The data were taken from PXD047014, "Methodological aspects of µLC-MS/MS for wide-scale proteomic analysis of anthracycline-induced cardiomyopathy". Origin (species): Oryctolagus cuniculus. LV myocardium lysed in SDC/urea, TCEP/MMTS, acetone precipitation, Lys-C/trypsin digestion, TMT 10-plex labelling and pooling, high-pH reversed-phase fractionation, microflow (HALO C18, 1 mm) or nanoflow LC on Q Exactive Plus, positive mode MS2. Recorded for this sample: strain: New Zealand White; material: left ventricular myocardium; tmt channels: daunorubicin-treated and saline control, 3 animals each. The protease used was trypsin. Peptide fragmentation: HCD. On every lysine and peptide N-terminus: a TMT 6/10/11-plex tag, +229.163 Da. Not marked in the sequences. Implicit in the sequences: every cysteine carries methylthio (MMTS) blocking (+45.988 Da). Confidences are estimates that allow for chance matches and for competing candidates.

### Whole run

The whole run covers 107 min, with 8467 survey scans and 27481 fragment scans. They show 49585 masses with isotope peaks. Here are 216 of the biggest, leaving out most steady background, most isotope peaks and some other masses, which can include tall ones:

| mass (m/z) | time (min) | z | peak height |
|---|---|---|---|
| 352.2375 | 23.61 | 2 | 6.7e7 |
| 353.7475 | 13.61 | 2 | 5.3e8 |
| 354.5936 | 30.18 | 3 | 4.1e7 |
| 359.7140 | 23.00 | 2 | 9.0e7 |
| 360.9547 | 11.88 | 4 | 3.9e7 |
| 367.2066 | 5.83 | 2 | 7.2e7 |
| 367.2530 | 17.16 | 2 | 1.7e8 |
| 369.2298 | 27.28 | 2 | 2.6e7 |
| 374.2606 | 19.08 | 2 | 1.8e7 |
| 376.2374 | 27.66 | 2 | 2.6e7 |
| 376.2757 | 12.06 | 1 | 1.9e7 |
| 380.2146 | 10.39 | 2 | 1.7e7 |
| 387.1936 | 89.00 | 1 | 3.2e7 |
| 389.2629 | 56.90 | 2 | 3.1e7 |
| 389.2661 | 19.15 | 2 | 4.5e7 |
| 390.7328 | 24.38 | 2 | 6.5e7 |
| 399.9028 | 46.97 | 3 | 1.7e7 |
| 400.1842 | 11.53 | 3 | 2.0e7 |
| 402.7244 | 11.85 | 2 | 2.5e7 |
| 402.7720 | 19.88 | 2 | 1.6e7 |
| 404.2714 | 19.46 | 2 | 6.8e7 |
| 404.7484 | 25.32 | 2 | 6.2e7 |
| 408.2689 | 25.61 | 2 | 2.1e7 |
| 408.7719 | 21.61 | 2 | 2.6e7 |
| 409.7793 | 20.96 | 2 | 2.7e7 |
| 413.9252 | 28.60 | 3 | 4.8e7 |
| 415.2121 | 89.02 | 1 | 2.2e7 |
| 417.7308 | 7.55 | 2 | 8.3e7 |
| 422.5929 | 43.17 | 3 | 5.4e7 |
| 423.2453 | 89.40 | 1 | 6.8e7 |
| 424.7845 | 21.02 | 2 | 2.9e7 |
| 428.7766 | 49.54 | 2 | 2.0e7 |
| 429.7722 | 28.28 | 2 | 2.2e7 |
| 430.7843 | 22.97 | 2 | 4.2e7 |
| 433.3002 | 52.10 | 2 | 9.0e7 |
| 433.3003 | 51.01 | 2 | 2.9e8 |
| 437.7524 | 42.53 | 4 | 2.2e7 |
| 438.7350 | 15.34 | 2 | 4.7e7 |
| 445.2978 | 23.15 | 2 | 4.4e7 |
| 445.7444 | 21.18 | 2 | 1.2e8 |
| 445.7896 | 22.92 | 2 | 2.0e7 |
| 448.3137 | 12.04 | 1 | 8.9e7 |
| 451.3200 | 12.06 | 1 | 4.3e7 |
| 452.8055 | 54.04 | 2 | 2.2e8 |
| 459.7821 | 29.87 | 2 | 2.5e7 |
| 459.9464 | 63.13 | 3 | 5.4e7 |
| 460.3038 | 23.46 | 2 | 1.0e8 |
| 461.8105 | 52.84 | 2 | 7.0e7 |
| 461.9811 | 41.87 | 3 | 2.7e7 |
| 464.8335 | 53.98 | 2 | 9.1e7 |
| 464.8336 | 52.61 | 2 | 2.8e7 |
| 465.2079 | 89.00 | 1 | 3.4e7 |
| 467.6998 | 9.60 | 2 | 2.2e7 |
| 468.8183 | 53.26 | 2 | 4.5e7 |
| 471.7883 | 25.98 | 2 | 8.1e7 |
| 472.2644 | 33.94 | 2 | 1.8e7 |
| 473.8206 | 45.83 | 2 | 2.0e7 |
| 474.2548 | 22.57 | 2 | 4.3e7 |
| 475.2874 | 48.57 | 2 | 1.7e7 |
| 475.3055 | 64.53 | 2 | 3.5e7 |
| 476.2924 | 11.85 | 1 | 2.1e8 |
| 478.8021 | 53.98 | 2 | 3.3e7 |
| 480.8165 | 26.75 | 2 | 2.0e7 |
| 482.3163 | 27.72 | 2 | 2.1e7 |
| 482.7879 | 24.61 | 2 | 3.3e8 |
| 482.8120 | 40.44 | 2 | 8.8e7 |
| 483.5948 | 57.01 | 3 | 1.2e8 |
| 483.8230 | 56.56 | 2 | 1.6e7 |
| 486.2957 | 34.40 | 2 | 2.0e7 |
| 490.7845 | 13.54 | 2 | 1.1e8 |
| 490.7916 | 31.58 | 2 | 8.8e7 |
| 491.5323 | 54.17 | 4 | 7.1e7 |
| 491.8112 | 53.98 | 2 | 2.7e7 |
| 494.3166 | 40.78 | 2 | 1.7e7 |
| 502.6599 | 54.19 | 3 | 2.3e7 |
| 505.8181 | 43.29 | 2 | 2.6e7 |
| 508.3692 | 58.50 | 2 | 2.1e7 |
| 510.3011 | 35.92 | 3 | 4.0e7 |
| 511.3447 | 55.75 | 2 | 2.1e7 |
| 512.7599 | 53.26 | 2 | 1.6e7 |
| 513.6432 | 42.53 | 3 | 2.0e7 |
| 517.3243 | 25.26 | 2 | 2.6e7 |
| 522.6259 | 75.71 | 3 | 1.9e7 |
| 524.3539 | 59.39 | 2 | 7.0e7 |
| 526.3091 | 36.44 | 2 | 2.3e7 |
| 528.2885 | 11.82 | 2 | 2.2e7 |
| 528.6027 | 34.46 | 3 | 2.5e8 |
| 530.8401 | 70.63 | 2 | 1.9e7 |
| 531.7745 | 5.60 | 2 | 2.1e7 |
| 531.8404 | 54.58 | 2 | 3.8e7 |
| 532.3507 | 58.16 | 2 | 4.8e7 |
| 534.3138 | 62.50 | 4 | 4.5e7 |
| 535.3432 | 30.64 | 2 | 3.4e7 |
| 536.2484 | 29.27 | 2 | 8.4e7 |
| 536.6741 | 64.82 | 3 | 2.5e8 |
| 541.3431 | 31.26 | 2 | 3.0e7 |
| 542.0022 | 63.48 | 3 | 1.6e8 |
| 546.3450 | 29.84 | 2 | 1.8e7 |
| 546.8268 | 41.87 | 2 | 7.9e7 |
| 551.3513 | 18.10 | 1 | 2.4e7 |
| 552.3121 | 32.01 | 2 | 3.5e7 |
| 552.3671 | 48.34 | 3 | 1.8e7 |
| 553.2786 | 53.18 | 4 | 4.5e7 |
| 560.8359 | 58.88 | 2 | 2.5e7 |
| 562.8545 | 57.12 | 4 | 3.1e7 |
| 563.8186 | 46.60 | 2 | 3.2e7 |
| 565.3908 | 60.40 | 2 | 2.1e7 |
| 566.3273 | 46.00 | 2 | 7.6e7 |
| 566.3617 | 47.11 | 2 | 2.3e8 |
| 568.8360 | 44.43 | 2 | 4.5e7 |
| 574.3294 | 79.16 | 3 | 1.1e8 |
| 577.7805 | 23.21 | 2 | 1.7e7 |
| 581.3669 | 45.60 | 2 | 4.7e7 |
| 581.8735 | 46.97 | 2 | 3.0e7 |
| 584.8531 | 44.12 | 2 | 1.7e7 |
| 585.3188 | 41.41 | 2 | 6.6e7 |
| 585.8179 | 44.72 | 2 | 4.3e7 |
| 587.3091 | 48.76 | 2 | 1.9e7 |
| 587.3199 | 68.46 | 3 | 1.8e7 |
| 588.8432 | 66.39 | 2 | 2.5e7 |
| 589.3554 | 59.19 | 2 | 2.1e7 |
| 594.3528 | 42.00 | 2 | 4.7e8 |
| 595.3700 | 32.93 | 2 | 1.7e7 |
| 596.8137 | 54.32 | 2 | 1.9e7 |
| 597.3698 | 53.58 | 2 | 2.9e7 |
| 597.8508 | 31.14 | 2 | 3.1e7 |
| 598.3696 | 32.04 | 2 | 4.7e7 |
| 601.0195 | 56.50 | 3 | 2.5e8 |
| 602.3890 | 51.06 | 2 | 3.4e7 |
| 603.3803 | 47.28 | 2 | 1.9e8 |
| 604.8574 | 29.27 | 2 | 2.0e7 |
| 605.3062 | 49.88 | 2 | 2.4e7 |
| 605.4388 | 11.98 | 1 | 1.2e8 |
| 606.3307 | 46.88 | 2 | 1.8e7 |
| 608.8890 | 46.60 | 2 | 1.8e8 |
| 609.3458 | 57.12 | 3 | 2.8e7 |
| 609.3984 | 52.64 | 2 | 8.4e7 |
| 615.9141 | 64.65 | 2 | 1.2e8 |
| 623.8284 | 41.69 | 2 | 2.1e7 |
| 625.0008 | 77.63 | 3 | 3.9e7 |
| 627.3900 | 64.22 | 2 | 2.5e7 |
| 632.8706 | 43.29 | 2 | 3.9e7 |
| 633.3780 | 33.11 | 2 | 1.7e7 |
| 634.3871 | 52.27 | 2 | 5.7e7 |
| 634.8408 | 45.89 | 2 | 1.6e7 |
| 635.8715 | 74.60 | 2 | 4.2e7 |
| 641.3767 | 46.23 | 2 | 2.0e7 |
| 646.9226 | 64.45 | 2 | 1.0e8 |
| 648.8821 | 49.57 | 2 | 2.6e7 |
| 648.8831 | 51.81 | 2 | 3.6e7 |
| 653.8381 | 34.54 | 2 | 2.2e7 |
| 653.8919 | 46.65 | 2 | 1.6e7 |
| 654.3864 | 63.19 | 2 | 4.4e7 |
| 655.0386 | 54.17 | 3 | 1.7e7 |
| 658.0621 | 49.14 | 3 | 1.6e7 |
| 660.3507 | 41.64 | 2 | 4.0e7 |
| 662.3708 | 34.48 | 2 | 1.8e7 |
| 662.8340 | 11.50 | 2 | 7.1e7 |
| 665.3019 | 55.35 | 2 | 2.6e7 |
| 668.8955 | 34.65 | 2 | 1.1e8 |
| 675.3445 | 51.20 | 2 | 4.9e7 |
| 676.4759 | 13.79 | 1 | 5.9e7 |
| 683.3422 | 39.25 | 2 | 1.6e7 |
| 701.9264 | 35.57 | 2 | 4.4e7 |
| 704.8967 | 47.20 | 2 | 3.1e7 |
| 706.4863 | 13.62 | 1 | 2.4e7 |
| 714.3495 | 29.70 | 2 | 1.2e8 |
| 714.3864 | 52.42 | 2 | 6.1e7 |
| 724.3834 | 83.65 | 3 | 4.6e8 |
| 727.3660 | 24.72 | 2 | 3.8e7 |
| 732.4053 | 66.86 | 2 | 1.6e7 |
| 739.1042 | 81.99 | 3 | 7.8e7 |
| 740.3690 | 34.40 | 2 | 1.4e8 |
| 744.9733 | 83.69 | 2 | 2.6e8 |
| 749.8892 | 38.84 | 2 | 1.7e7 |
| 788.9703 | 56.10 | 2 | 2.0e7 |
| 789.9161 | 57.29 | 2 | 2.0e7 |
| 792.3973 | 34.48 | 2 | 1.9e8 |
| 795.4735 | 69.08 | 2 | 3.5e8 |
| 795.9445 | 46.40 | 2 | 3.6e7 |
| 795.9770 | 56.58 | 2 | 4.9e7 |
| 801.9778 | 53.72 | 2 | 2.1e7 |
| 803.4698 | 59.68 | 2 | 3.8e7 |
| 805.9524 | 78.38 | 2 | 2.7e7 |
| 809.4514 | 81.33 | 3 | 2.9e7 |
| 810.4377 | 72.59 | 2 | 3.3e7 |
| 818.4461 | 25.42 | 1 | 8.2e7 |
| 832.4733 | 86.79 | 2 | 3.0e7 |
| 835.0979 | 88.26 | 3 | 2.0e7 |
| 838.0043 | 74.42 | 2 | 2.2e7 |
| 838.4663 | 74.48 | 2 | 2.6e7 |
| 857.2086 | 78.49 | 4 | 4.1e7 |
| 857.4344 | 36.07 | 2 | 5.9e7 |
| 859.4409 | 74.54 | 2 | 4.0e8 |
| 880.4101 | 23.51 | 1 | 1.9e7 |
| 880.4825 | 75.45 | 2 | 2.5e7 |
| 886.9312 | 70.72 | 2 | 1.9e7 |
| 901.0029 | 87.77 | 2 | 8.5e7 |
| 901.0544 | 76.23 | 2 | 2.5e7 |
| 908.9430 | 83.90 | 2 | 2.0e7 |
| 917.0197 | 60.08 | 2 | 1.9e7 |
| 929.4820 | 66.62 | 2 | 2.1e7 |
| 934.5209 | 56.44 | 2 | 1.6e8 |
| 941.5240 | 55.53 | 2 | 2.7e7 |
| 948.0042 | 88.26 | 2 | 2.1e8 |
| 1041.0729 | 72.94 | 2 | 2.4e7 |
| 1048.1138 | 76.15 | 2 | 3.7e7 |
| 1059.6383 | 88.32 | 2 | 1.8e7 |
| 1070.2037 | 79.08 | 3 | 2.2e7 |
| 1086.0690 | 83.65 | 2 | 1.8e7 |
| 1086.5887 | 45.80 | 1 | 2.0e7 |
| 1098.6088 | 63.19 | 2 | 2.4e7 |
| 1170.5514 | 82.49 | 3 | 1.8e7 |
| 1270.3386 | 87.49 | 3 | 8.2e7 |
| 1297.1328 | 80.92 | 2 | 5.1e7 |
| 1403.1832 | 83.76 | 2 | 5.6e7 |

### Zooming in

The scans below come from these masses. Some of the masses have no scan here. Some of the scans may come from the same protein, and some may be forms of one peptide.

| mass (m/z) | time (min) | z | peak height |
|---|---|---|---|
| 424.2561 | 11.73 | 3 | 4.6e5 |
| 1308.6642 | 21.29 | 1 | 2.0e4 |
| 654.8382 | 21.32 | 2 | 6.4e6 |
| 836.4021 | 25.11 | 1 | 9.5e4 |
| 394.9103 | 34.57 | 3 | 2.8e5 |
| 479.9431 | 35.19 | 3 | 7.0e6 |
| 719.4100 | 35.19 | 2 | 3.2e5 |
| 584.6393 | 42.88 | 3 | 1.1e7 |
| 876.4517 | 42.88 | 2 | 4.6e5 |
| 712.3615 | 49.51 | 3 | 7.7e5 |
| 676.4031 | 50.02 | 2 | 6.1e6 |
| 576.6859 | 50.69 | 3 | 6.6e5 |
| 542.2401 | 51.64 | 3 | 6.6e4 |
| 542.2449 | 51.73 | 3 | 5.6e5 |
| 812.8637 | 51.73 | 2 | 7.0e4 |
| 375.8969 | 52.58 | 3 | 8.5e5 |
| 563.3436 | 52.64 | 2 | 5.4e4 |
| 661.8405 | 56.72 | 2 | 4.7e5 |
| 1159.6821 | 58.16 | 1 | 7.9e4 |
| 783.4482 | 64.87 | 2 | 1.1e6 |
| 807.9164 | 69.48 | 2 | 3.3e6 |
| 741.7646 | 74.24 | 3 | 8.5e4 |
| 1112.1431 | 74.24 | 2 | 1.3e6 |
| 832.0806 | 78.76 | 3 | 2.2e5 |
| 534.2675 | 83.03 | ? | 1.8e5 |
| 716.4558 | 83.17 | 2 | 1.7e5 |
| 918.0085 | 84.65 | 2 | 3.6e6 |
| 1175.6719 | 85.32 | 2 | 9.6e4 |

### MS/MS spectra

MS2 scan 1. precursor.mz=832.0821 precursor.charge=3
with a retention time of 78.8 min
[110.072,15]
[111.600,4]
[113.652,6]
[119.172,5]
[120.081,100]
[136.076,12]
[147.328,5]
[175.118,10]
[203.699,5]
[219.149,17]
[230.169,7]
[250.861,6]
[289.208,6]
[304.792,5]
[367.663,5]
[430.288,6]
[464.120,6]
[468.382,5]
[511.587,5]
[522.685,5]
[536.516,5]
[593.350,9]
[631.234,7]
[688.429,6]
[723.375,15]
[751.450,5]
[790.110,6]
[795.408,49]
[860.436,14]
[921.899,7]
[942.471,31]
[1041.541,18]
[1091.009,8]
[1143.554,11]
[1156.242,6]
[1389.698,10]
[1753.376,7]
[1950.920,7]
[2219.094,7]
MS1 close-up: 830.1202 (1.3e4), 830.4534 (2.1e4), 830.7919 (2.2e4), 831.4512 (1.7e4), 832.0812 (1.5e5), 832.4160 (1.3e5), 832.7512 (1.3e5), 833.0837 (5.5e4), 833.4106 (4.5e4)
Explained peaks: H immonium 110.07 | F immonium 120.08 | Y immonium 136.08 | y1 175.12 | whole tag 230.17 | a1 289.21 | b2 430.29 | b3 593.35 | y6 723.38 | b5 795.41 | y7 860.44 | b6 942.47 | b7 1041.54 | y10-CH4SO 1143.55
Top candidate: SIYSDFVFVEAM[Oxidation]HSQGYIR, probability 0.90
Protein: NADH dehydrogenase [ubiquinone] 1 alpha subcomplex subunit 10, mitochondrial (NDUFA10, A0A5F9D3C7)

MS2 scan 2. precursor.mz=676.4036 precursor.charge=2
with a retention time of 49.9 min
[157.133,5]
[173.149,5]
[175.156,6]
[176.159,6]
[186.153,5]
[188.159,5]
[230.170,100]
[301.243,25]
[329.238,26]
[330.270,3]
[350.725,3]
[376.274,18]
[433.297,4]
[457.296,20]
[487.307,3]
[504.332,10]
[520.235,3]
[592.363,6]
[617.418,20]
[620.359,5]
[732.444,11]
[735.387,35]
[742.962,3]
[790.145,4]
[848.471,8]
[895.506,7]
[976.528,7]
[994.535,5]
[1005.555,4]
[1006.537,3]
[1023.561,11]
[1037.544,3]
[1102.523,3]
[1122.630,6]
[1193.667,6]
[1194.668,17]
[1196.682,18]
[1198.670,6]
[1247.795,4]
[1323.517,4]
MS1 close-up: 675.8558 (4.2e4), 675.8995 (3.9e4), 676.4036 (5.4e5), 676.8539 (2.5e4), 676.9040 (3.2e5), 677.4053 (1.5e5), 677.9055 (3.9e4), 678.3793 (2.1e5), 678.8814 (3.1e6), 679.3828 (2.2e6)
Explained peaks: whole tag 230.17 | a1 301.24 | b1 329.24 | y1 376.27 | b2 457.30 | y2-NH3 487.31 | y2 504.33 | int. QYDL 520.24 | a3 592.36 | y3 617.42 | b3 620.36 | y4 732.44 | b4 735.39 | b5 848.47 | y5 895.51 | b6 976.53 | y6-H2O 1005.56 | y6-NH3 1006.54 | y6 1023.56
Top candidate: VQYDLQK, probability 0.99
Protein: Desmoplakin (DSP, G1T4V7)

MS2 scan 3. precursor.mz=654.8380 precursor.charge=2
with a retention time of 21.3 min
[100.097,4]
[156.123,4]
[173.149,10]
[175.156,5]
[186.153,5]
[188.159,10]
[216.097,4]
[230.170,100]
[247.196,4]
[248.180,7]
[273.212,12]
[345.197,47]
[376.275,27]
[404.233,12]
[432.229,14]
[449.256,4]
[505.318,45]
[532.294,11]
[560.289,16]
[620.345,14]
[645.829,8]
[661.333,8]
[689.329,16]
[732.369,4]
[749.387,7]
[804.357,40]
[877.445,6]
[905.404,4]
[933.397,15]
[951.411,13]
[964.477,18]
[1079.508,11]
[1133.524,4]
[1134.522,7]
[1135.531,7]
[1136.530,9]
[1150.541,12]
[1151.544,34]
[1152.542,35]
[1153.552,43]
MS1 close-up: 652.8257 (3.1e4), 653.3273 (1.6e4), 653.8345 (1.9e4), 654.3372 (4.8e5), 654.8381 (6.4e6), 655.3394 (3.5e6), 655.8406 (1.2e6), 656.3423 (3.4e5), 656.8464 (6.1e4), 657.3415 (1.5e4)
Explained peaks: int. SQ 216.10 | whole tag 230.17 | b1 345.20 | y1 376.28 | a2 404.23 | b2 432.23 | y2 505.32 | a3 532.29 | b3 560.29 | y3 620.35 | p-H2O(2+) 645.83 | a4 661.33 | b4 689.33 | y4 749.39 | b5 804.36 | y5 877.45 | a6 905.40 | b6 933.40 | y6 964.48
Top candidate: DSQEDEK, probability 0.99
Protein: Gelsolin (GSN, A0A5F9C0T5)

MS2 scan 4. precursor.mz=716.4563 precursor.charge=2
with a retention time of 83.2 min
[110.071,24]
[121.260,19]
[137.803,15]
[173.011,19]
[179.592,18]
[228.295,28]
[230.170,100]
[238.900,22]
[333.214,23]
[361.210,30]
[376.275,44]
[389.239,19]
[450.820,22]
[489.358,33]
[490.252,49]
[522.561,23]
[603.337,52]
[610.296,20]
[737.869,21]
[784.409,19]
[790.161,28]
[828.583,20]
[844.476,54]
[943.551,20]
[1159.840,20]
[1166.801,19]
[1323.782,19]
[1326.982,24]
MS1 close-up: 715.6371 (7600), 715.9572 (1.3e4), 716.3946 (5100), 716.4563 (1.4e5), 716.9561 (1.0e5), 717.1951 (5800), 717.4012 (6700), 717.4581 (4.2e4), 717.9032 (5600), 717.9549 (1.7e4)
Explained peaks: whole tag 230.17 | a1 333.21 | b1 361.21 | y1 376.28 | y2 489.36 | b2 490.25 | b3 603.34 | b5 844.48 | b6 943.55
Top candidate: MELLQVLK, probability 0.99
Protein: NADH dehydrogenase [ubiquinone] 1 alpha subcomplex subunit 12 (NDUFA12, A0A5F9CX27)

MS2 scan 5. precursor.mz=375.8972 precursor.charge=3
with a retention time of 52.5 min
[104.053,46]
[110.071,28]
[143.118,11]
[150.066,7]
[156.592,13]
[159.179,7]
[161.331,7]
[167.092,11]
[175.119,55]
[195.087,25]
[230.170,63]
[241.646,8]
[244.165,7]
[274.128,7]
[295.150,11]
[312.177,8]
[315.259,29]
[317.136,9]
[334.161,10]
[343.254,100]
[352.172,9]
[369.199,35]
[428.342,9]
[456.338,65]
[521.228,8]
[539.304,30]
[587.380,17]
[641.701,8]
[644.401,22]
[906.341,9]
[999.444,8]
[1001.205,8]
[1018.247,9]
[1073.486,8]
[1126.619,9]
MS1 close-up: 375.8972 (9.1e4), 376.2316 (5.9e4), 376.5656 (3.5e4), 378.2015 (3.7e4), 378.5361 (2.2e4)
Explained peaks: M immonium 104.05 | H immonium 110.07 | y2(2+) 156.59 | int. GH-CO 167.09 | y1 175.12 | int. GH 195.09 | whole tag 230.17 | y4(2+) 241.65 | y2-NH3 295.15 | y2 312.18 | a1 315.26 | b1 343.25 | y3-NH3 352.17 | y3 369.20 | a2 428.34 | b2 456.34 | y5 539.30 | b3 587.38 | b4 644.40
Top candidate: LIMGIGHR, probability 0.99
Protein: ATP-citrate synthase (ACLY, A0A5F9C811)

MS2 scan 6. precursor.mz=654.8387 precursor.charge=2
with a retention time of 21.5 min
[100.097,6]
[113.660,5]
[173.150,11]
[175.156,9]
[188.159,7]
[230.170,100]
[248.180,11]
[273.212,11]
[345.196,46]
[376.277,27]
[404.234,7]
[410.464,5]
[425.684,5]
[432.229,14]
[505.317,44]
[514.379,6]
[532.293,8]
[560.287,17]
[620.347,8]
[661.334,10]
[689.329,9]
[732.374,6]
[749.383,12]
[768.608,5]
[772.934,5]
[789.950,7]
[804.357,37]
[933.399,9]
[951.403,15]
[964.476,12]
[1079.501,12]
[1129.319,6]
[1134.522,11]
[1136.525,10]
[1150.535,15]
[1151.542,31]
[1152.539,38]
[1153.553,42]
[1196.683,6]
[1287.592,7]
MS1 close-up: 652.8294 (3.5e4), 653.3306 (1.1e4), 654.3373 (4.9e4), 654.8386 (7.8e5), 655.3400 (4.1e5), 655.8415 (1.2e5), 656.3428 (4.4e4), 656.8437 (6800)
The same precursor as scan 3 and at about the same time. Recurring here: that scan's b4, b5, b6, y1, y2, y3, y4 and y6.
Explained peaks: whole tag 230.17 | b1 345.20 | y1 376.28 | a2 404.23 | b2 432.23 | y2 505.32 | a3 532.29 | b3 560.29 | y3 620.35 | a4 661.33 | b4 689.33 | y4 749.38 | b5 804.36 | b6 933.40 | y6 964.48
Top candidate: DSQEDEK, probability 0.99
Protein: Gelsolin (GSN, A0A5F9C0T5)

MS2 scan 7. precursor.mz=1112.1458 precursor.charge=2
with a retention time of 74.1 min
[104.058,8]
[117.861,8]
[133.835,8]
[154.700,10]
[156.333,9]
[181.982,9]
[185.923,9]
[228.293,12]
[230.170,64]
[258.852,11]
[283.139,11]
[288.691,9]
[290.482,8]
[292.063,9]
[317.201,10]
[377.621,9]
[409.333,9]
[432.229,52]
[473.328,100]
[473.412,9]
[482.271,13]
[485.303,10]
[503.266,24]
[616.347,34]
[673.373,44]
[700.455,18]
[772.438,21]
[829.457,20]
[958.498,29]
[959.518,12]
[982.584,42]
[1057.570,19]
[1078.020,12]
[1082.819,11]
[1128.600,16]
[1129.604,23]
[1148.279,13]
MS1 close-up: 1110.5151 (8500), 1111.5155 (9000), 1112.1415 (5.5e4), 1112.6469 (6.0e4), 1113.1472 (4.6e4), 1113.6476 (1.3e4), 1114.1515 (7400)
Explained peaks: whole tag 230.17 | int. PGQ 283.14 | b1 317.20 | b2 432.23 | y2 473.33 | b3 503.27 | b4 616.35 | b5 673.37 | y5 700.46 | b6 772.44 | b7 829.46 | b8 958.50 | y8 982.58 | b9 1057.57 | b10 1128.60
Top candidate: SDALGVGEVALPGQGGLPK, probability 0.99
Protein: LIM and cysteine-rich domains protein 1 (LMCD1, G1SYM7)

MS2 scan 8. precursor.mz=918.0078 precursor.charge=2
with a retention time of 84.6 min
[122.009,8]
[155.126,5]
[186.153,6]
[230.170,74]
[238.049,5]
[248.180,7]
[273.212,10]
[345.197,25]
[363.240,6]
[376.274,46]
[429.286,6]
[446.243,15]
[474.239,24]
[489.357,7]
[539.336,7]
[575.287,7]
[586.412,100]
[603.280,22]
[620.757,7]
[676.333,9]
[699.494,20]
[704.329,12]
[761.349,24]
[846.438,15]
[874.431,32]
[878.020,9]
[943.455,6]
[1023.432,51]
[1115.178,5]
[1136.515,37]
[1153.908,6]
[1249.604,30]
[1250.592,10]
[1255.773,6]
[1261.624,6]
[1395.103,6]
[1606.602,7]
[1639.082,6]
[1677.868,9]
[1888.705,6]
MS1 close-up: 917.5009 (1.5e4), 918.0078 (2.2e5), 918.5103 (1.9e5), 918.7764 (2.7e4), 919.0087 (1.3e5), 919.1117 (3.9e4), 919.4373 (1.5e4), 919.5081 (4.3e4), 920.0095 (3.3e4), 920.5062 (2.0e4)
Explained peaks: whole tag 230.17 | b1 345.20 | y1 376.27 | a2 446.24 | b2 474.24 | y2 489.36 | a3 575.29 | y3 586.41 | b3 603.28 | a4 676.33 | y4 699.49 | b4 704.33 | b5 761.35 | a6 846.44 | b6 874.43 | b7 1023.43 | b8 1136.52 | b9 1249.60
Top candidate: DEETGLCLLPLK, probability 0.99
Protein: Desmoplakin (DSP, G1T4V7)

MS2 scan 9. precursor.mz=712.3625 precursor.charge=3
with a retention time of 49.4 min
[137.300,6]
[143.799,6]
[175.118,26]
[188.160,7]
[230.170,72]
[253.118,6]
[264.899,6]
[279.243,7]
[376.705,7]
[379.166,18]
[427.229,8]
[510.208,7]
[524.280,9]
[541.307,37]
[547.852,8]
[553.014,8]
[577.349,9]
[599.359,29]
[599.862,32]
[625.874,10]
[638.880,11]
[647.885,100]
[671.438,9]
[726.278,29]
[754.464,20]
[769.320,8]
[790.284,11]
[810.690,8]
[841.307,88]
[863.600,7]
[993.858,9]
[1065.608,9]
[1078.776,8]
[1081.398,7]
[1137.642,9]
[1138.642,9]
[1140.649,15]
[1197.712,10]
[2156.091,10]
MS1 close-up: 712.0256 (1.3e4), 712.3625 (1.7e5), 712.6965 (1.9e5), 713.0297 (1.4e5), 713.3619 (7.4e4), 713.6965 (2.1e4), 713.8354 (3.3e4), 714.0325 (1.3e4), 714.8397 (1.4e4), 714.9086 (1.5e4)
Explained peaks: y1 175.12 | whole tag 230.17 | b1 379.17 | y4-NH3 427.23 | b2 510.21 | y5-NH3 524.28 | y5 541.31 | y9(2+) 599.36 | y9(2+)+i 599.86 | y10-H2O(2+) 638.88 | y10(2+) 647.89 | b4 726.28 | int. PPTTK 754.46 | b5 841.31 | y9 1197.71
Top candidate: CMTDDPPTTKPPTAR, probability 0.99
Protein: NADH dehydrogenase [ubiquinone] 1 alpha subcomplex subunit 12 (NDUFA12, A0A5F9CX27)

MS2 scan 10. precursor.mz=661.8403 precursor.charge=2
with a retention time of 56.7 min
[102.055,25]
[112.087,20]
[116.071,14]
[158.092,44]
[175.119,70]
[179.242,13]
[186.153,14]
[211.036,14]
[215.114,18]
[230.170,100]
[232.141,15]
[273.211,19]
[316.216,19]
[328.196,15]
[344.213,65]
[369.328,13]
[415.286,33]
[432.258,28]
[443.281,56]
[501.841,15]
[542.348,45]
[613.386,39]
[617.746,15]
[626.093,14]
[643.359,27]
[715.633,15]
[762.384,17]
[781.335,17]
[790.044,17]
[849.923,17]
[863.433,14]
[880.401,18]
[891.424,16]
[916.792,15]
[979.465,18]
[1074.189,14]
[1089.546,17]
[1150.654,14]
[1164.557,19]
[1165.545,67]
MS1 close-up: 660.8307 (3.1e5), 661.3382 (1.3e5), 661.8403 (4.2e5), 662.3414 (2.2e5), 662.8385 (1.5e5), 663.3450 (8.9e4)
Explained peaks: E immonium 102.06 | R-NH3 immonium 112.09 | y1-NH3 158.09 | y1 175.12 | y2-NH3 215.11 | whole tag 230.17 | y2 232.14 | a1 316.22 | y3-NH3 328.20 | b1 344.21 | a2 415.29 | y4 432.26 | b2 443.28 | b3 542.35 | b4 613.39 | b5 762.38 | y7 781.34 | a6 863.43 | y8 880.40 | b6 891.42 | y9 979.47
Top candidate: NVVACESLGR, probability 0.99
Protein: Large ribosomal subunit protein uL18m (MRPL18, A0A5F9DPS5)

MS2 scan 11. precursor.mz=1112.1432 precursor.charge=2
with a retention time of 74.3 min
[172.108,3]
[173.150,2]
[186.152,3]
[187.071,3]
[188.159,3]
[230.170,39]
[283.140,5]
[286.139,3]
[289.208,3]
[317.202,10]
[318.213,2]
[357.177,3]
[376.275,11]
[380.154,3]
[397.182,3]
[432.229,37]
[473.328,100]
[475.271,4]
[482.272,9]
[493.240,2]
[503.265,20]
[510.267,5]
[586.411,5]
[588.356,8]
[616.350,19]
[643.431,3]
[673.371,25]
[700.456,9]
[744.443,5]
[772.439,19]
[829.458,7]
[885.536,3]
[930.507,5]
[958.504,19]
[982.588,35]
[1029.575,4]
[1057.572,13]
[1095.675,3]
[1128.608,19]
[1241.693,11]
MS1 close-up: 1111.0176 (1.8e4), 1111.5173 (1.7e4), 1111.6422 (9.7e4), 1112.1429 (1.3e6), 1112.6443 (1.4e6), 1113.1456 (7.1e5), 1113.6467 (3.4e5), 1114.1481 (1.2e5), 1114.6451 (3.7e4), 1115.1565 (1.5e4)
The same precursor as scan 7 and at about the same time. Recurring here: that scan's b6, b7, b8, b9, b10, y2, y5 and y8.
Explained peaks: int. DA 187.07 | whole tag 230.17 | int. PGQ 283.14 | int. VGE 286.14 | a1 289.21 | b1 317.20 | int. DALG 357.18 | y1 376.28 | int. PGQGG 397.18 | b2 432.23 | y2 473.33 | a3 475.27 | b3 503.27 | int. PGQGGL 510.27 | y3 586.41 | a4 588.36 | b4 616.35 | y4 643.43 | b5 673.37 | y5 700.46 | a6 744.44 | b6 772.44 | b7 829.46 | y7 885.54 | a8 930.51 | b8 958.50 | y8 982.59 | a9 1029.58 | b9 1057.57 | y9 1095.68 | b10 1128.61 | b11 1241.69
Top candidate: SDALGVGEVALPGQGGLPK, probability 0.99
Protein: LIM and cysteine-rich domains protein 1 (LMCD1, G1SYM7)

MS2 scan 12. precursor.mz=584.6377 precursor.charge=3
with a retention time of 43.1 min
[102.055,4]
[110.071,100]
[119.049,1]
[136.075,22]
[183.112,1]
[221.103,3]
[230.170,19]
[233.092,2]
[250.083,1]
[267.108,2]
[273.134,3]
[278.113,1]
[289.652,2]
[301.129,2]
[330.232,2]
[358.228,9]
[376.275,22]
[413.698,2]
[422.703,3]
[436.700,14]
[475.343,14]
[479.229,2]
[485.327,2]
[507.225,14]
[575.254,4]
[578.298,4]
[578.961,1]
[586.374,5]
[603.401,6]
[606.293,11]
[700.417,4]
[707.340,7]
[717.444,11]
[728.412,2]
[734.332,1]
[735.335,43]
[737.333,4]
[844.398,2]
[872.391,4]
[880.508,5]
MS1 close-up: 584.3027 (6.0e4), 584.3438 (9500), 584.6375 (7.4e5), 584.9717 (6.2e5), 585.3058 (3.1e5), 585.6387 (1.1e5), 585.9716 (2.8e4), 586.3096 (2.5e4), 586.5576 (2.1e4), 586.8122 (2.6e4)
Explained peaks: E immonium 102.06 | H immonium 110.07 | Y immonium 136.08 | whole tag 230.17 | int. EH 267.11 | int. HY-CO 273.13 | int. YN 278.11 | int. HY 301.13 | a1 330.23 | b1 358.23 | y1 376.28 | b5(2+) 436.70 | y2 475.34 | a2 479.23 | b2 507.23 | b7(2+) 575.25 | a3 578.30 | p-NH3(3+) 578.96 | y3-NH3 586.37 | y3 603.40 | b3 606.29 | y4-NH3 700.42 | a4 707.34 | y4 717.44 | b4 735.34 | a5 844.40 | b5 872.39 | y5 880.51
Top candidate: QCVEHYNQVK, probability 0.99
Protein: NADH dehydrogenase [ubiquinone] 1 alpha subcomplex subunit 10, mitochondrial (NDUFA10, A0A5F9D3C7)

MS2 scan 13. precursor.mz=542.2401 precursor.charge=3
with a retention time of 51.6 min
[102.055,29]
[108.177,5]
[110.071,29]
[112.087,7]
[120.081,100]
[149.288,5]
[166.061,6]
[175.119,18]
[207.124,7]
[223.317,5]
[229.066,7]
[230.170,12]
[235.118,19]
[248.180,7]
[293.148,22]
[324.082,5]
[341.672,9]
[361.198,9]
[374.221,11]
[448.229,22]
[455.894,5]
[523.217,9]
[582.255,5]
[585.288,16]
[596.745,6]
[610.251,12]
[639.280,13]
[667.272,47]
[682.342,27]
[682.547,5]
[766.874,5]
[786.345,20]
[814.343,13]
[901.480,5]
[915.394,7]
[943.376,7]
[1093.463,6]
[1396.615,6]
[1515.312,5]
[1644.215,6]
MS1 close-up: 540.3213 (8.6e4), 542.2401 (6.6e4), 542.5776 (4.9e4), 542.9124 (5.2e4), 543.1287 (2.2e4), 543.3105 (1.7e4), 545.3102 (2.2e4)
Explained peaks: E immonium 102.06 | H immonium 110.07 | R-NH3 immonium 112.09 | F immonium 120.08 | y1 175.12 | int. PH-CO 207.12 | whole tag 230.17 | int. PH 235.12 | y4(2+) 293.15 | y5(2+) 341.67 | y2 361.20 | b2 374.22 | y3 448.23 | b3 523.22 | a4 582.26 | y4 585.29 | b4 610.25 | a5 639.28 | b5 667.27 | y5 682.34 | a6 786.35 | b6 814.34 | a7 915.39 | b7 943.38
Top candidate: GSCSGFEPHSWR, probability 0.90
Protein: LIM and cysteine-rich domains protein 1 (LMCD1, G1SYM7)

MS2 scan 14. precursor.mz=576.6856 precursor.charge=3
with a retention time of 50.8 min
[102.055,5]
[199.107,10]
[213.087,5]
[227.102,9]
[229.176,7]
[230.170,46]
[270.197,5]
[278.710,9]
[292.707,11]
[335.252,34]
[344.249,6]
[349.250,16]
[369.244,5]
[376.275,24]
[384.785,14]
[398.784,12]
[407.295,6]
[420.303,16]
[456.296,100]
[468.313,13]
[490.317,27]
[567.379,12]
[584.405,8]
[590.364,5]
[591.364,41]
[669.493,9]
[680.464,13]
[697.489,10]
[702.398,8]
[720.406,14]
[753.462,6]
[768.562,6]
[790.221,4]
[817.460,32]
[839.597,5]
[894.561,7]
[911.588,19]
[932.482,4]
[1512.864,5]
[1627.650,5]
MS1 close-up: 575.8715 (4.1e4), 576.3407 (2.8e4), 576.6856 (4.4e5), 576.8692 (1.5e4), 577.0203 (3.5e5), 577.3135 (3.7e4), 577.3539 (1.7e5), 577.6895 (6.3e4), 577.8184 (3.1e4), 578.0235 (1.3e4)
Explained peaks: E immonium 102.06 | int. PE-CO 199.11 | int. DP 213.09 | int. PE 227.10 | whole tag 230.17 | b3(2+) 292.71 | b4(2+) 349.25 | y1 376.28 | b5(2+) 398.78 | b6(2+) 456.30 | b2-NH3 468.31 | y2 490.32 | b3-NH3 567.38 | b3 584.41 | y3 591.36 | a4 669.49 | b4-NH3 680.46 | b4 697.49 | y4-H2O 702.40 | y4 720.41 | y5 817.46 | b6-NH3 894.56 | b6 911.59 | y6 932.48
Top candidate: RVVIVDPETNK, probability 0.99
Protein: Desmoplakin (DSP, G1T4V7)

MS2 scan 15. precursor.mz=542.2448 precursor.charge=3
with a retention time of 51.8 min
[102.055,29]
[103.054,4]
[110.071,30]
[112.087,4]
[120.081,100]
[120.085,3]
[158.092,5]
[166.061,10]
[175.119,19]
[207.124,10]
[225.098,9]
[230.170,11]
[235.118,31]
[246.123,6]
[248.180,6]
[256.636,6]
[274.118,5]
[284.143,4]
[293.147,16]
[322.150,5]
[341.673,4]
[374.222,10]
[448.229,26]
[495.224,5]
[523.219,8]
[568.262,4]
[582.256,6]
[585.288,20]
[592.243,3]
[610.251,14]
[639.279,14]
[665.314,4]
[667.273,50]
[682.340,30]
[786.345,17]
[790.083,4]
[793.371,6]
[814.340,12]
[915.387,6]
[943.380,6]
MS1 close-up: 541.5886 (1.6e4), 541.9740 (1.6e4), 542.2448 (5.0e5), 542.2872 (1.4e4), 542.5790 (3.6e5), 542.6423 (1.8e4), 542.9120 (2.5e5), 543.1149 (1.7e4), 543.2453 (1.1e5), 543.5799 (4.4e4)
Same precursor as scan 13 and at about the same time. The peaks in common include scan 13's b6, b7, y1, y3, y4, y4(2+), y5 and y5(2+).
Explained peaks: E immonium 102.06 | H immonium 110.07 | R-NH3 immonium 112.09 | F immonium 120.08 | y1-NH3 158.09 | y1 175.12 | int. PH-CO 207.12 | int. HS 225.10 | whole tag 230.17 | int. PH 235.12 | int. SW-CO 246.12 | int. SW 274.12 | y4-H2O(2+) 284.14 | y4(2+) 293.15 | int. PHS 322.15 | y5(2+) 341.67 | b2 374.22 | y3 448.23 | a3 495.22 | b3 523.22 | y4-NH3 568.26 | a4 582.26 | y4 585.29 | b4-H2O 592.24 | b4 610.25 | a5 639.28 | y5-NH3 665.31 | b5 667.27 | y5 682.34 | a6 786.35 | y6-H2O 793.37 | b6 814.34 | a7 915.39 | b7 943.38
Top candidate: GSCSGFEPHSWR, probability 0.99
Protein: LIM and cysteine-rich domains protein 1 (LMCD1, G1SYM7)

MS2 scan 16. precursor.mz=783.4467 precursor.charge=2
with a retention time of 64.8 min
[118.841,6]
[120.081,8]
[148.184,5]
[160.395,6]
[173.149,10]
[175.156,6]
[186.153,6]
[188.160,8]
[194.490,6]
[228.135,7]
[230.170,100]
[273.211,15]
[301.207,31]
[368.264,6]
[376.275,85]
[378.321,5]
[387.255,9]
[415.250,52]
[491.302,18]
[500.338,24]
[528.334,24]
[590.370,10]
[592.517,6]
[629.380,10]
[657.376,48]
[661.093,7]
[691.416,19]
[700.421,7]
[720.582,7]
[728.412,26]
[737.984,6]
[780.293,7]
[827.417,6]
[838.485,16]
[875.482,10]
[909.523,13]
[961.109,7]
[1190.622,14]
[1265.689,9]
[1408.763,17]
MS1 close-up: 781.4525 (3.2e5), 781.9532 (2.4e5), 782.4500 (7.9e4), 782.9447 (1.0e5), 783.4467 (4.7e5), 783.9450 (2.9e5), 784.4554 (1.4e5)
Explained peaks: F immonium 120.08 | int. NL 228.14 | whole tag 230.17 | a1 273.21 | b1 301.21 | y1 376.28 | a2 387.26 | b2 415.25 | y2 491.30 | a3 500.34 | b3 528.33 | y3 590.37 | a4 629.38 | b4 657.38 | y4 691.42 | a5 700.42 | b5 728.41 | y5 838.49 | b6 875.48 | y6 909.52 | b9 1190.62 | y9 1265.69
Top candidate: ANLEAFTVDK, probability 0.90
Protein: Kinesin-like protein (KIF5B, G1TDU0)

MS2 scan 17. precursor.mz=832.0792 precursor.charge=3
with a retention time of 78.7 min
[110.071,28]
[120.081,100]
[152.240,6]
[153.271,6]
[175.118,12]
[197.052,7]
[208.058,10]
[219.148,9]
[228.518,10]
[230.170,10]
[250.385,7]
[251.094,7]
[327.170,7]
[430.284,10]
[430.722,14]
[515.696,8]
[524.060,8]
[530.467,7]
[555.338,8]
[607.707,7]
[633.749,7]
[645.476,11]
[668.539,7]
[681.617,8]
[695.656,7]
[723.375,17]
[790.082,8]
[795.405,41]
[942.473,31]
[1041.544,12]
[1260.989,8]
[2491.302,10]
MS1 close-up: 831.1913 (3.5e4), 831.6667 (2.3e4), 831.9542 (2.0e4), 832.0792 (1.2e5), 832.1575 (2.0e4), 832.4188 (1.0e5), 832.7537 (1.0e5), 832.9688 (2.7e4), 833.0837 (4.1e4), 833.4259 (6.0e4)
The same precursor as scan 1 and at about the same time. Shared peaks include that scan's b2, b5, b6, b7, y1 and y6.
Explained peaks: H immonium 110.07 | F immonium 120.08 | y1 175.12 | whole tag 230.17 | b2 430.28 | y7(2+) 430.72 | y6 723.38 | b5 795.41 | b6 942.47 | b7 1041.54
Top candidate: SIYSDFVFVEAM[Oxidation]HSQGYIR, probability 0.90
Protein: NADH dehydrogenase [ubiquinone] 1 alpha subcomplex subunit 10, mitochondrial (NDUFA10, A0A5F9D3C7)

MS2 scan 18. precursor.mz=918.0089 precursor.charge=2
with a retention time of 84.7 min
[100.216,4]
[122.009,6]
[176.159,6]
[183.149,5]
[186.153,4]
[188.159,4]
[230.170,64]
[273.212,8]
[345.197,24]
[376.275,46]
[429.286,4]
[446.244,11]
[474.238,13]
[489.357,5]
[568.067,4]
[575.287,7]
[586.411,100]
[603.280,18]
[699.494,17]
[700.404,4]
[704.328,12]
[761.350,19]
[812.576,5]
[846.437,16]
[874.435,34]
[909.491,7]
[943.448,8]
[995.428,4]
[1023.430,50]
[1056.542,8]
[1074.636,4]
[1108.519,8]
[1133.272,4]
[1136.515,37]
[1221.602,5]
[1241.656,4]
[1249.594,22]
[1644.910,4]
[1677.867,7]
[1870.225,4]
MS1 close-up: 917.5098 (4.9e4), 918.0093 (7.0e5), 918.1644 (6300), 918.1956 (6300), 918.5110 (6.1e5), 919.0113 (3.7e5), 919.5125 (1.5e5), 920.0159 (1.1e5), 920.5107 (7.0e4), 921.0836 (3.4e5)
Same precursor as scan 8 and at about the same time. Recurring here: that scan's b6, b7, b8, b9, y1, y2, y3 and y4.
Explained peaks: whole tag 230.17 | b1 345.20 | y1 376.28 | a2 446.24 | b2 474.24 | y2 489.36 | a3 575.29 | y3 586.41 | b3 603.28 | y4 699.49 | b4 704.33 | b5 761.35 | y5 812.58 | a6 846.44 | b6 874.44 | p-NH3(2+) 909.49 | b7 1023.43 | a8 1108.52 | b8 1136.52 | a9 1221.60 | b9 1249.59
Top candidate: DEETGLCLLPLK, probability 0.99
Protein: Desmoplakin (DSP, G1T4V7)

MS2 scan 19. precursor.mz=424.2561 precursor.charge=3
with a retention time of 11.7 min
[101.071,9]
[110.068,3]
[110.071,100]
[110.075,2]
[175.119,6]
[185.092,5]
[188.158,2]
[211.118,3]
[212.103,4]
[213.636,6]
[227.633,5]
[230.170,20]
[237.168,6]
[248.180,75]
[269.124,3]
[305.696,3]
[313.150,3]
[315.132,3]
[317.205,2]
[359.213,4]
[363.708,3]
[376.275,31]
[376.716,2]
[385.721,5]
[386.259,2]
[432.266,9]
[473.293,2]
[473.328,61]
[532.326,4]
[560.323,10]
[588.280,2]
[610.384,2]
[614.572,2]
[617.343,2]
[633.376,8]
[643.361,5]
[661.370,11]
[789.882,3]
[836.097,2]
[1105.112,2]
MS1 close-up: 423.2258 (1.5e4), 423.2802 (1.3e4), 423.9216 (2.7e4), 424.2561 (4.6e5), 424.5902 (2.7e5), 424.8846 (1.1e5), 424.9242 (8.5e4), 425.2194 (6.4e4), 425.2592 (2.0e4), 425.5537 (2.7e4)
Explained peaks: Q immonium 101.07 | H immonium 110.07 | whole tag 230.17 | y2(2+) 237.17 | y3(2+) 305.70 | y1 376.28 | b2 432.27 | y2 473.33 | a3 532.33 | b3 560.32 | y3 610.38 | a4 633.38 | b4-H2O 643.36 | b4 661.37
Top candidate: TTQTHPK, probability 0.90
Protein: Hydroxysteroid dehydrogenase-like protein 2 (HSDL2, G1TCE9)

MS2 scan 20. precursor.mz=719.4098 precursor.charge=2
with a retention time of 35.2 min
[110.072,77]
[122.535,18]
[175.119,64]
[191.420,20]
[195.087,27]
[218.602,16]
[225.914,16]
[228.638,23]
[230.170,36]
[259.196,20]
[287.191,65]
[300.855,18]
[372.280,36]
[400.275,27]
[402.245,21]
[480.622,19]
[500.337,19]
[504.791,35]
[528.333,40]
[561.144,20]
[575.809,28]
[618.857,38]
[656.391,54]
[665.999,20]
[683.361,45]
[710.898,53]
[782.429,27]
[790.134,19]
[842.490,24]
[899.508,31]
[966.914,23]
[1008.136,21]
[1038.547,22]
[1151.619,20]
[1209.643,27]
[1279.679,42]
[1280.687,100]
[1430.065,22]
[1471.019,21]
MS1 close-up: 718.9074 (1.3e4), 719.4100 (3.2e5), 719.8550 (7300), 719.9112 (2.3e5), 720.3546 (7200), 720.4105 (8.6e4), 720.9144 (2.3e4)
Explained peaks: H immonium 110.07 | y1 175.12 | int. GH 195.09 | whole tag 230.17 | a1 259.20 | b1 287.19 | a2 372.28 | b2 400.28 | y4 402.25 | a3 500.34 | b3 528.33 | b10(2+) 575.81 | b4 656.39 | y7 683.36 | p-NH3(2+) 710.90 | y8 782.43 | b6 842.49 | b7 899.51 | y10 1038.55 | y11 1151.62
Top candidate: GLQQVSGHGGLR, probability 0.99
Protein: NADH dehydrogenase [ubiquinone] 1 alpha subcomplex subunit 12 (NDUFA12, A0A5F9CX27)

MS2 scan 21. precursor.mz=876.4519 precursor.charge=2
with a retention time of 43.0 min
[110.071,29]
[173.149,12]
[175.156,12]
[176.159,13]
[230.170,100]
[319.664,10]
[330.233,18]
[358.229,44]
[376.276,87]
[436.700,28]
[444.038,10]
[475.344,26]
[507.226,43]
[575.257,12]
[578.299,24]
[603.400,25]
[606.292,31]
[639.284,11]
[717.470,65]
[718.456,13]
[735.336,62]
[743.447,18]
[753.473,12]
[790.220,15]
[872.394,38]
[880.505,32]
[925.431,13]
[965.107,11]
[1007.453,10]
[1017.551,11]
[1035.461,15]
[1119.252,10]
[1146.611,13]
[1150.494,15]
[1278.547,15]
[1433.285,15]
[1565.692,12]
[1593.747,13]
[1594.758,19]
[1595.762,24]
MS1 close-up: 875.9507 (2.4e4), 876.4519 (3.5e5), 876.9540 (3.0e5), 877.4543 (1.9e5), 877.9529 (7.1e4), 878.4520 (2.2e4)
Same neutral mass as scan 12, at another charge and at about the same time. Recurring here: scan 12's b4, b5, b5(2+), b7(2+), y1, y2, y3 and y5.
Explained peaks: H immonium 110.07 | whole tag 230.17 | a1 330.23 | b1 358.23 | y1 376.28 | b5(2+) 436.70 | y2 475.34 | b2 507.23 | b7(2+) 575.26 | a3 578.30 | y3 603.40 | b3 606.29 | b8(2+) 639.28 | b4 735.34 | b5 872.39 | y5 880.51 | b6 1035.46 | y7 1146.61
Top candidate: QCVEHYNQVK, probability 0.99
Protein: NADH dehydrogenase [ubiquinone] 1 alpha subcomplex subunit 10, mitochondrial (NDUFA10, A0A5F9D3C7)

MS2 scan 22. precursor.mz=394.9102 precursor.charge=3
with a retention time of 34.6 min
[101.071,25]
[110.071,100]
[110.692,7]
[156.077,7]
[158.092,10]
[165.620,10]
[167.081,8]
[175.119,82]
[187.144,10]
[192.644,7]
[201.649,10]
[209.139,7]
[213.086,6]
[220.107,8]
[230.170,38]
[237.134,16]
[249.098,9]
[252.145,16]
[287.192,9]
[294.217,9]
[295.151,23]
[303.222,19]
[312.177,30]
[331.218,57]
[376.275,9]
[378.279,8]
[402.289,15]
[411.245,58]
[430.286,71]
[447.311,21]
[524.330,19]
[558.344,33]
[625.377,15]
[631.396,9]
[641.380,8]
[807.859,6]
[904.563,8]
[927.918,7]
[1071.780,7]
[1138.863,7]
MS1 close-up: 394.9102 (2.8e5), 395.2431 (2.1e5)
Explained peaks: Q immonium 101.07 | H immonium 110.07 | y1-NH3 158.09 | y1 175.12 | int. VH-CO 209.14 | whole tag 230.17 | int. VH 237.13 | y2-NH3 295.15 | a1 303.22 | y2 312.18 | b1 331.22 | a2 402.29 | y3 411.25 | b2 430.29 | y4 524.33 | b3 558.34 | y5 625.38 | b4-H2O 641.38
Top candidate: TVQTIVHR, probability 0.99
Protein: Erbin (ERBIN, G1SKF5)

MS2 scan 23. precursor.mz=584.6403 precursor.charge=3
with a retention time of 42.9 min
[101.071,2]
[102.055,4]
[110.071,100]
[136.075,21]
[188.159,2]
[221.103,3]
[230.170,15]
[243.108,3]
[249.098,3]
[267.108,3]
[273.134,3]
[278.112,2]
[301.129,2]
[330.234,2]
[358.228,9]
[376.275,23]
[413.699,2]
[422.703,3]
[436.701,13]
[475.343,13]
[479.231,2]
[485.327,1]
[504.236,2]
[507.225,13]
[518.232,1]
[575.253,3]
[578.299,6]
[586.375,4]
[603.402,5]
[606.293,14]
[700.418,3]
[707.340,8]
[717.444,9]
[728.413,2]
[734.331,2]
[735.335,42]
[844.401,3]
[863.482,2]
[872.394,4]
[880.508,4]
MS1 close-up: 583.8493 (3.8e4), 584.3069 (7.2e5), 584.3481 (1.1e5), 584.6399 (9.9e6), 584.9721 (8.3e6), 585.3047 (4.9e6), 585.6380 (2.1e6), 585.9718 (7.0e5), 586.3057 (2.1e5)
The same precursor as scan 12 and at about the same time. Shared peaks include that scan's b5, b5(2+), b7(2+), y1, y2, y3, y4 and y5.
Explained peaks: Q immonium 101.07 | E immonium 102.06 | H immonium 110.07 | Y immonium 136.08 | whole tag 230.17 | int. NQ 243.11 | int. EH-H2O 249.10 | int. EH 267.11 | int. HY-CO 273.13 | int. YN 278.11 | int. HY 301.13 | a1 330.23 | b1 358.23 | y1 376.28 | b5(2+) 436.70 | y2 475.34 | a2 479.23 | b2 507.23 | b6(2+) 518.23 | b7(2+) 575.25 | a3 578.30 | y3-NH3 586.38 | y3 603.40 | b3 606.29 | y4-NH3 700.42 | a4 707.34 | y4 717.44 | b4 735.34 | a5 844.40 | y5-NH3 863.48 | b5 872.39 | y5 880.51
Top candidate: QCVEHYNQVK, probability 0.99
Protein: NADH dehydrogenase [ubiquinone] 1 alpha subcomplex subunit 10, mitochondrial (NDUFA10, A0A5F9D3C7)

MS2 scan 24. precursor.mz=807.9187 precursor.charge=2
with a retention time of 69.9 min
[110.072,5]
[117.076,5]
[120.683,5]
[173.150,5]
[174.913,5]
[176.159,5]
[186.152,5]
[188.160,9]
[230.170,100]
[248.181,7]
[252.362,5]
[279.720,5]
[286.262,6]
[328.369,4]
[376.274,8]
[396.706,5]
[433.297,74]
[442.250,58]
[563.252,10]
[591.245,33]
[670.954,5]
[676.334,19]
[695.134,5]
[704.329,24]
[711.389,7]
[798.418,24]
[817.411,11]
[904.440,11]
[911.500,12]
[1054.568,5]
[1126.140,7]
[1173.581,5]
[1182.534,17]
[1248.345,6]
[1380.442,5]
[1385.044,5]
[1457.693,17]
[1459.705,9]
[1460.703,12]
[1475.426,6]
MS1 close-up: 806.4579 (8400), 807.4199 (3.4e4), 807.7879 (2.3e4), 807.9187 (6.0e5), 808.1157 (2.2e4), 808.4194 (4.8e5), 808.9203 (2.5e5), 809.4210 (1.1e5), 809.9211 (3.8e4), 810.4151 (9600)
Explained peaks: whole tag 230.17 | y1 376.27 | y2 433.30 | b2 442.25 | a3 563.25 | b3 591.25 | a4 676.33 | b4 704.33 | y4 711.39 | y5 798.42 | b5 817.41 | b6 904.44 | y6 911.50 | y8 1173.58 | b8 1182.53
Top candidate: PDCIISYDGK, probability 0.99
Protein: Fatty acid binding protein 5 (FABP5, G1SZ91)

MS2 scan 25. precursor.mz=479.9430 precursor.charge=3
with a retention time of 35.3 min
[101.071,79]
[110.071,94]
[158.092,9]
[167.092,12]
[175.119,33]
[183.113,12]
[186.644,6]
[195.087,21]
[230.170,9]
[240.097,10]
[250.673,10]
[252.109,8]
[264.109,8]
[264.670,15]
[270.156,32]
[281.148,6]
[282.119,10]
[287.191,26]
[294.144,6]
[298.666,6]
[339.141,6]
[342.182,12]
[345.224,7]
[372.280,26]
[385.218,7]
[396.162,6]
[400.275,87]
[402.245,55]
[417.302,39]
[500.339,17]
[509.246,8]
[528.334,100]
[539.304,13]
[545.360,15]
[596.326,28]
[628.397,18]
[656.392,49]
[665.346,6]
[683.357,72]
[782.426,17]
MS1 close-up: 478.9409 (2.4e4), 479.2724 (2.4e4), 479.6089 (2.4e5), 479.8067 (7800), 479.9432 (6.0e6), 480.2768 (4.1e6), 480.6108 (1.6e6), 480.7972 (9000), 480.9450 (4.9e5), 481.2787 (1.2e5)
The same neutral mass as scan 20, at another charge and at about the same time. Recurring here: scan 20's b1, b2, b3, b4, y1, y4, y7 and y8.
Explained peaks: Q immonium 101.07 | H immonium 110.07 | y1-NH3 158.09 | int. GH-CO 167.09 | y1 175.12 | int. GH 195.09 | whole tag 230.17 | int. GHG 252.11 | int. SGH-H2O 264.11 | y5(2+) 270.16 | int. SGH 282.12 | b1 287.19 | y6(2+) 298.67 | int. SGHG 339.14 | y7(2+) 342.18 | y3 345.22 | a2 372.28 | y4-NH3 385.22 | b2 400.28 | y4 402.25 | a3 500.34 | b3 528.33 | y5 539.30 | y6 596.33 | a4 628.40 | b4 656.39 | y7-H2O 665.35 | y7 683.36 | y8 782.43
Top candidate: GLQQVSGHGGLR, probability 0.99
Protein: NADH dehydrogenase [ubiquinone] 1 alpha subcomplex subunit 12 (NDUFA12, A0A5F9CX27)

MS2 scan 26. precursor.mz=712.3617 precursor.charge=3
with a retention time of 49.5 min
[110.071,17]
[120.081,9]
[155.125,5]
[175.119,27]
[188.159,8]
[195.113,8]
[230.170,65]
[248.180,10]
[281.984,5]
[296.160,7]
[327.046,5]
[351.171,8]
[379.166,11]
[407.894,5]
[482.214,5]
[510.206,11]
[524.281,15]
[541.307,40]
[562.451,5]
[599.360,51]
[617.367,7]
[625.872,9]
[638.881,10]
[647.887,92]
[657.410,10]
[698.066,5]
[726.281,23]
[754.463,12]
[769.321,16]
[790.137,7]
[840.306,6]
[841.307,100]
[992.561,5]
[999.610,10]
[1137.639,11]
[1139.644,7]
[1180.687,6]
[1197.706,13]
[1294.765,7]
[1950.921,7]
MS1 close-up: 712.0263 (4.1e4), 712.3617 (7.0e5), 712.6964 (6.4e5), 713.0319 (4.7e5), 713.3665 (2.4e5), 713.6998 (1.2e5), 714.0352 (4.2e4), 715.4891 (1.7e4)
Same precursor as scan 9 and at about the same time. Recurring here: that scan's b2, b4, b5, y1, y5, y9, y9(2+) and y10(2+).
Explained peaks: y1 175.12 | int. PP 195.11 | whole tag 230.17 | int. PPT 296.16 | a1 351.17 | b1 379.17 | a2 482.21 | b2 510.21 | y5-NH3 524.28 | y5 541.31 | y9(2+) 599.36 | y10-H2O(2+) 638.88 | y10(2+) 647.89 | int. PTTK 657.41 | b4 726.28 | int. PPTTK 754.46 | b5 841.31 | y7 999.61 | y9-NH3 1180.69 | y9 1197.71 | y10 1294.77
Top candidate: CMTDDPPTTKPPTAR, probability 0.99
Protein: NADH dehydrogenase [ubiquinone] 1 alpha subcomplex subunit 12 (NDUFA12, A0A5F9CX27)

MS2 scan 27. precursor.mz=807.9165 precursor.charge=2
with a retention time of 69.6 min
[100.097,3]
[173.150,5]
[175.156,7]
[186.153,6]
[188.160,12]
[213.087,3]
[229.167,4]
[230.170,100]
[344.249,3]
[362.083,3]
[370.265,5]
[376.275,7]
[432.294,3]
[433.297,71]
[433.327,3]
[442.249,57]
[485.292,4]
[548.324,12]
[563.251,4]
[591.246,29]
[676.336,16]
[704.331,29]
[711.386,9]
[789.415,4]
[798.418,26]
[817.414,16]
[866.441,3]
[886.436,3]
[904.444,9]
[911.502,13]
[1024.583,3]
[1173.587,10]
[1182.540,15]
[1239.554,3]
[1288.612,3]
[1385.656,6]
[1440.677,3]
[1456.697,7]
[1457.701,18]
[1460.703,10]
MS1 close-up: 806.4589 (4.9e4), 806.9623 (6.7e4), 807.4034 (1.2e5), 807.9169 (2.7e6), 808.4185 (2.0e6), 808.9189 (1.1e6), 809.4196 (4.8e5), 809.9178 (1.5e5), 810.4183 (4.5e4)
Same precursor as scan 24 and at about the same time. Shared peaks include scan 24's b6, b8, y1, y2, y4, y5, y6 and y8.
Explained peaks: whole tag 230.17 | y1 376.28 | y2 433.30 | b2 442.25 | y3 548.32 | a3 563.25 | b3 591.25 | a4 676.34 | b4 704.33 | y4 711.39 | a5 789.42 | y5 798.42 | b5 817.41 | b6-H2O 886.44 | b6 904.44 | y6 911.50 | y7 1024.58 | y8 1173.59 | b8 1182.54 | b9 1239.55 | y9 1288.61
Top candidate: PDCIISYDGK, probability 0.99
Protein: Fatty acid binding protein 5 (FABP5, G1SZ91)

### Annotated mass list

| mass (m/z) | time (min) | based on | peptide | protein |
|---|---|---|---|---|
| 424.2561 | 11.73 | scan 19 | TTQTHPK | HSDL2 |
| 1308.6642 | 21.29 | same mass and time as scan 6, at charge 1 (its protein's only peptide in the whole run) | DSQEDEK | GSN (rests on one peptide) |
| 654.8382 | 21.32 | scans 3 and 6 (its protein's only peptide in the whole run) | DSQEDEK | GSN (rests on one peptide) |
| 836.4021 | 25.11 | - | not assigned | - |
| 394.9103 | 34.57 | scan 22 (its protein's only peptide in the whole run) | TVQTIVHR | ERBIN (rests on one peptide) |
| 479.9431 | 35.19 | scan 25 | GLQQVSGHGGLR | NDUFA12 |
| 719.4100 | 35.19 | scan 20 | GLQQVSGHGGLR | NDUFA12 |
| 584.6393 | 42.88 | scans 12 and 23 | QCVEHYNQVK | NDUFA10 |
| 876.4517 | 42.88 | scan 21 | QCVEHYNQVK | NDUFA10 |
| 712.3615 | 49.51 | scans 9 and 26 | CMTDDPPTTKPPTAR | NDUFA12 |
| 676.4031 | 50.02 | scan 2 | VQYDLQK | DSP |
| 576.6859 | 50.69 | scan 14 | RVVIVDPETNK | DSP |
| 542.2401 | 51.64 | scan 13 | GSCSGFEPHSWR | LMCD1 |
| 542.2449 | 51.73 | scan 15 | GSCSGFEPHSWR | LMCD1 |
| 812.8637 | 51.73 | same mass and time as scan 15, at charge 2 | GSCSGFEPHSWR | LMCD1 |
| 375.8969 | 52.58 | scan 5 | LIMGIGHR | ACLY |
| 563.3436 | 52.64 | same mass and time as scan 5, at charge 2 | LIMGIGHR | ACLY |
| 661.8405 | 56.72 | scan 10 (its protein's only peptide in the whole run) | NVVACESLGR | MRPL18 (rests on one peptide) |
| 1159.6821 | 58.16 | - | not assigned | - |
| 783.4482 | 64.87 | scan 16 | ANLEAFTVDK | KIF5B |
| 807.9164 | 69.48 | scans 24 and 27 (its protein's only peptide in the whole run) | PDCIISYDGK | FABP5 (rests on one peptide) |
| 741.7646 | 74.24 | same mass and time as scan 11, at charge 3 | SDALGVGEVALPGQGGLPK | LMCD1 |
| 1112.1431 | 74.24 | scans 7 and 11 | SDALGVGEVALPGQGGLPK | LMCD1 |
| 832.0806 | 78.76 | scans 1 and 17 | SIYSDFVFVEAM[Oxidation]HSQGYIR | NDUFA10 |
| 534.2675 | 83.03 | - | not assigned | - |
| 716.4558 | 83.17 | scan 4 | MELLQVLK | NDUFA12 |
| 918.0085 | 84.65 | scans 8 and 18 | DEETGLCLLPLK | DSP |
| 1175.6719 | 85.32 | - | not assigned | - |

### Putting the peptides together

- Scans 1, 12, 17, 21 and 23: 2 peptides of NADH dehydrogenase [ubiquinone] 1 alpha subcomplex subunit 10, mitochondrial (NDUFA10, A0A5F9D3C7). These scans cover residues 162-180 and 182-191 of its 355 residues.
- Scans 2, 8, 14 and 18: 3 peptides of Desmoplakin (DSP, G1T4V7). These scans cover residues 1449-1455, 2375-2386 and 2404-2414 of its 2814 residues.
- Scans 4, 9, 20, 25 and 26: 3 peptides of NADH dehydrogenase [ubiquinone] 1 alpha subcomplex subunit 12 (NDUFA12, A0A5F9CX27). These scans cover residues 1-8, 10-21 and 92-106 of its 145 residues.
- Scans 7, 11, 13 and 15: 2 peptides of LIM and cysteine-rich domains protein 1 (LMCD1, G1SYM7). These scans cover residues 33-44 and 191-209 of its 365 residues.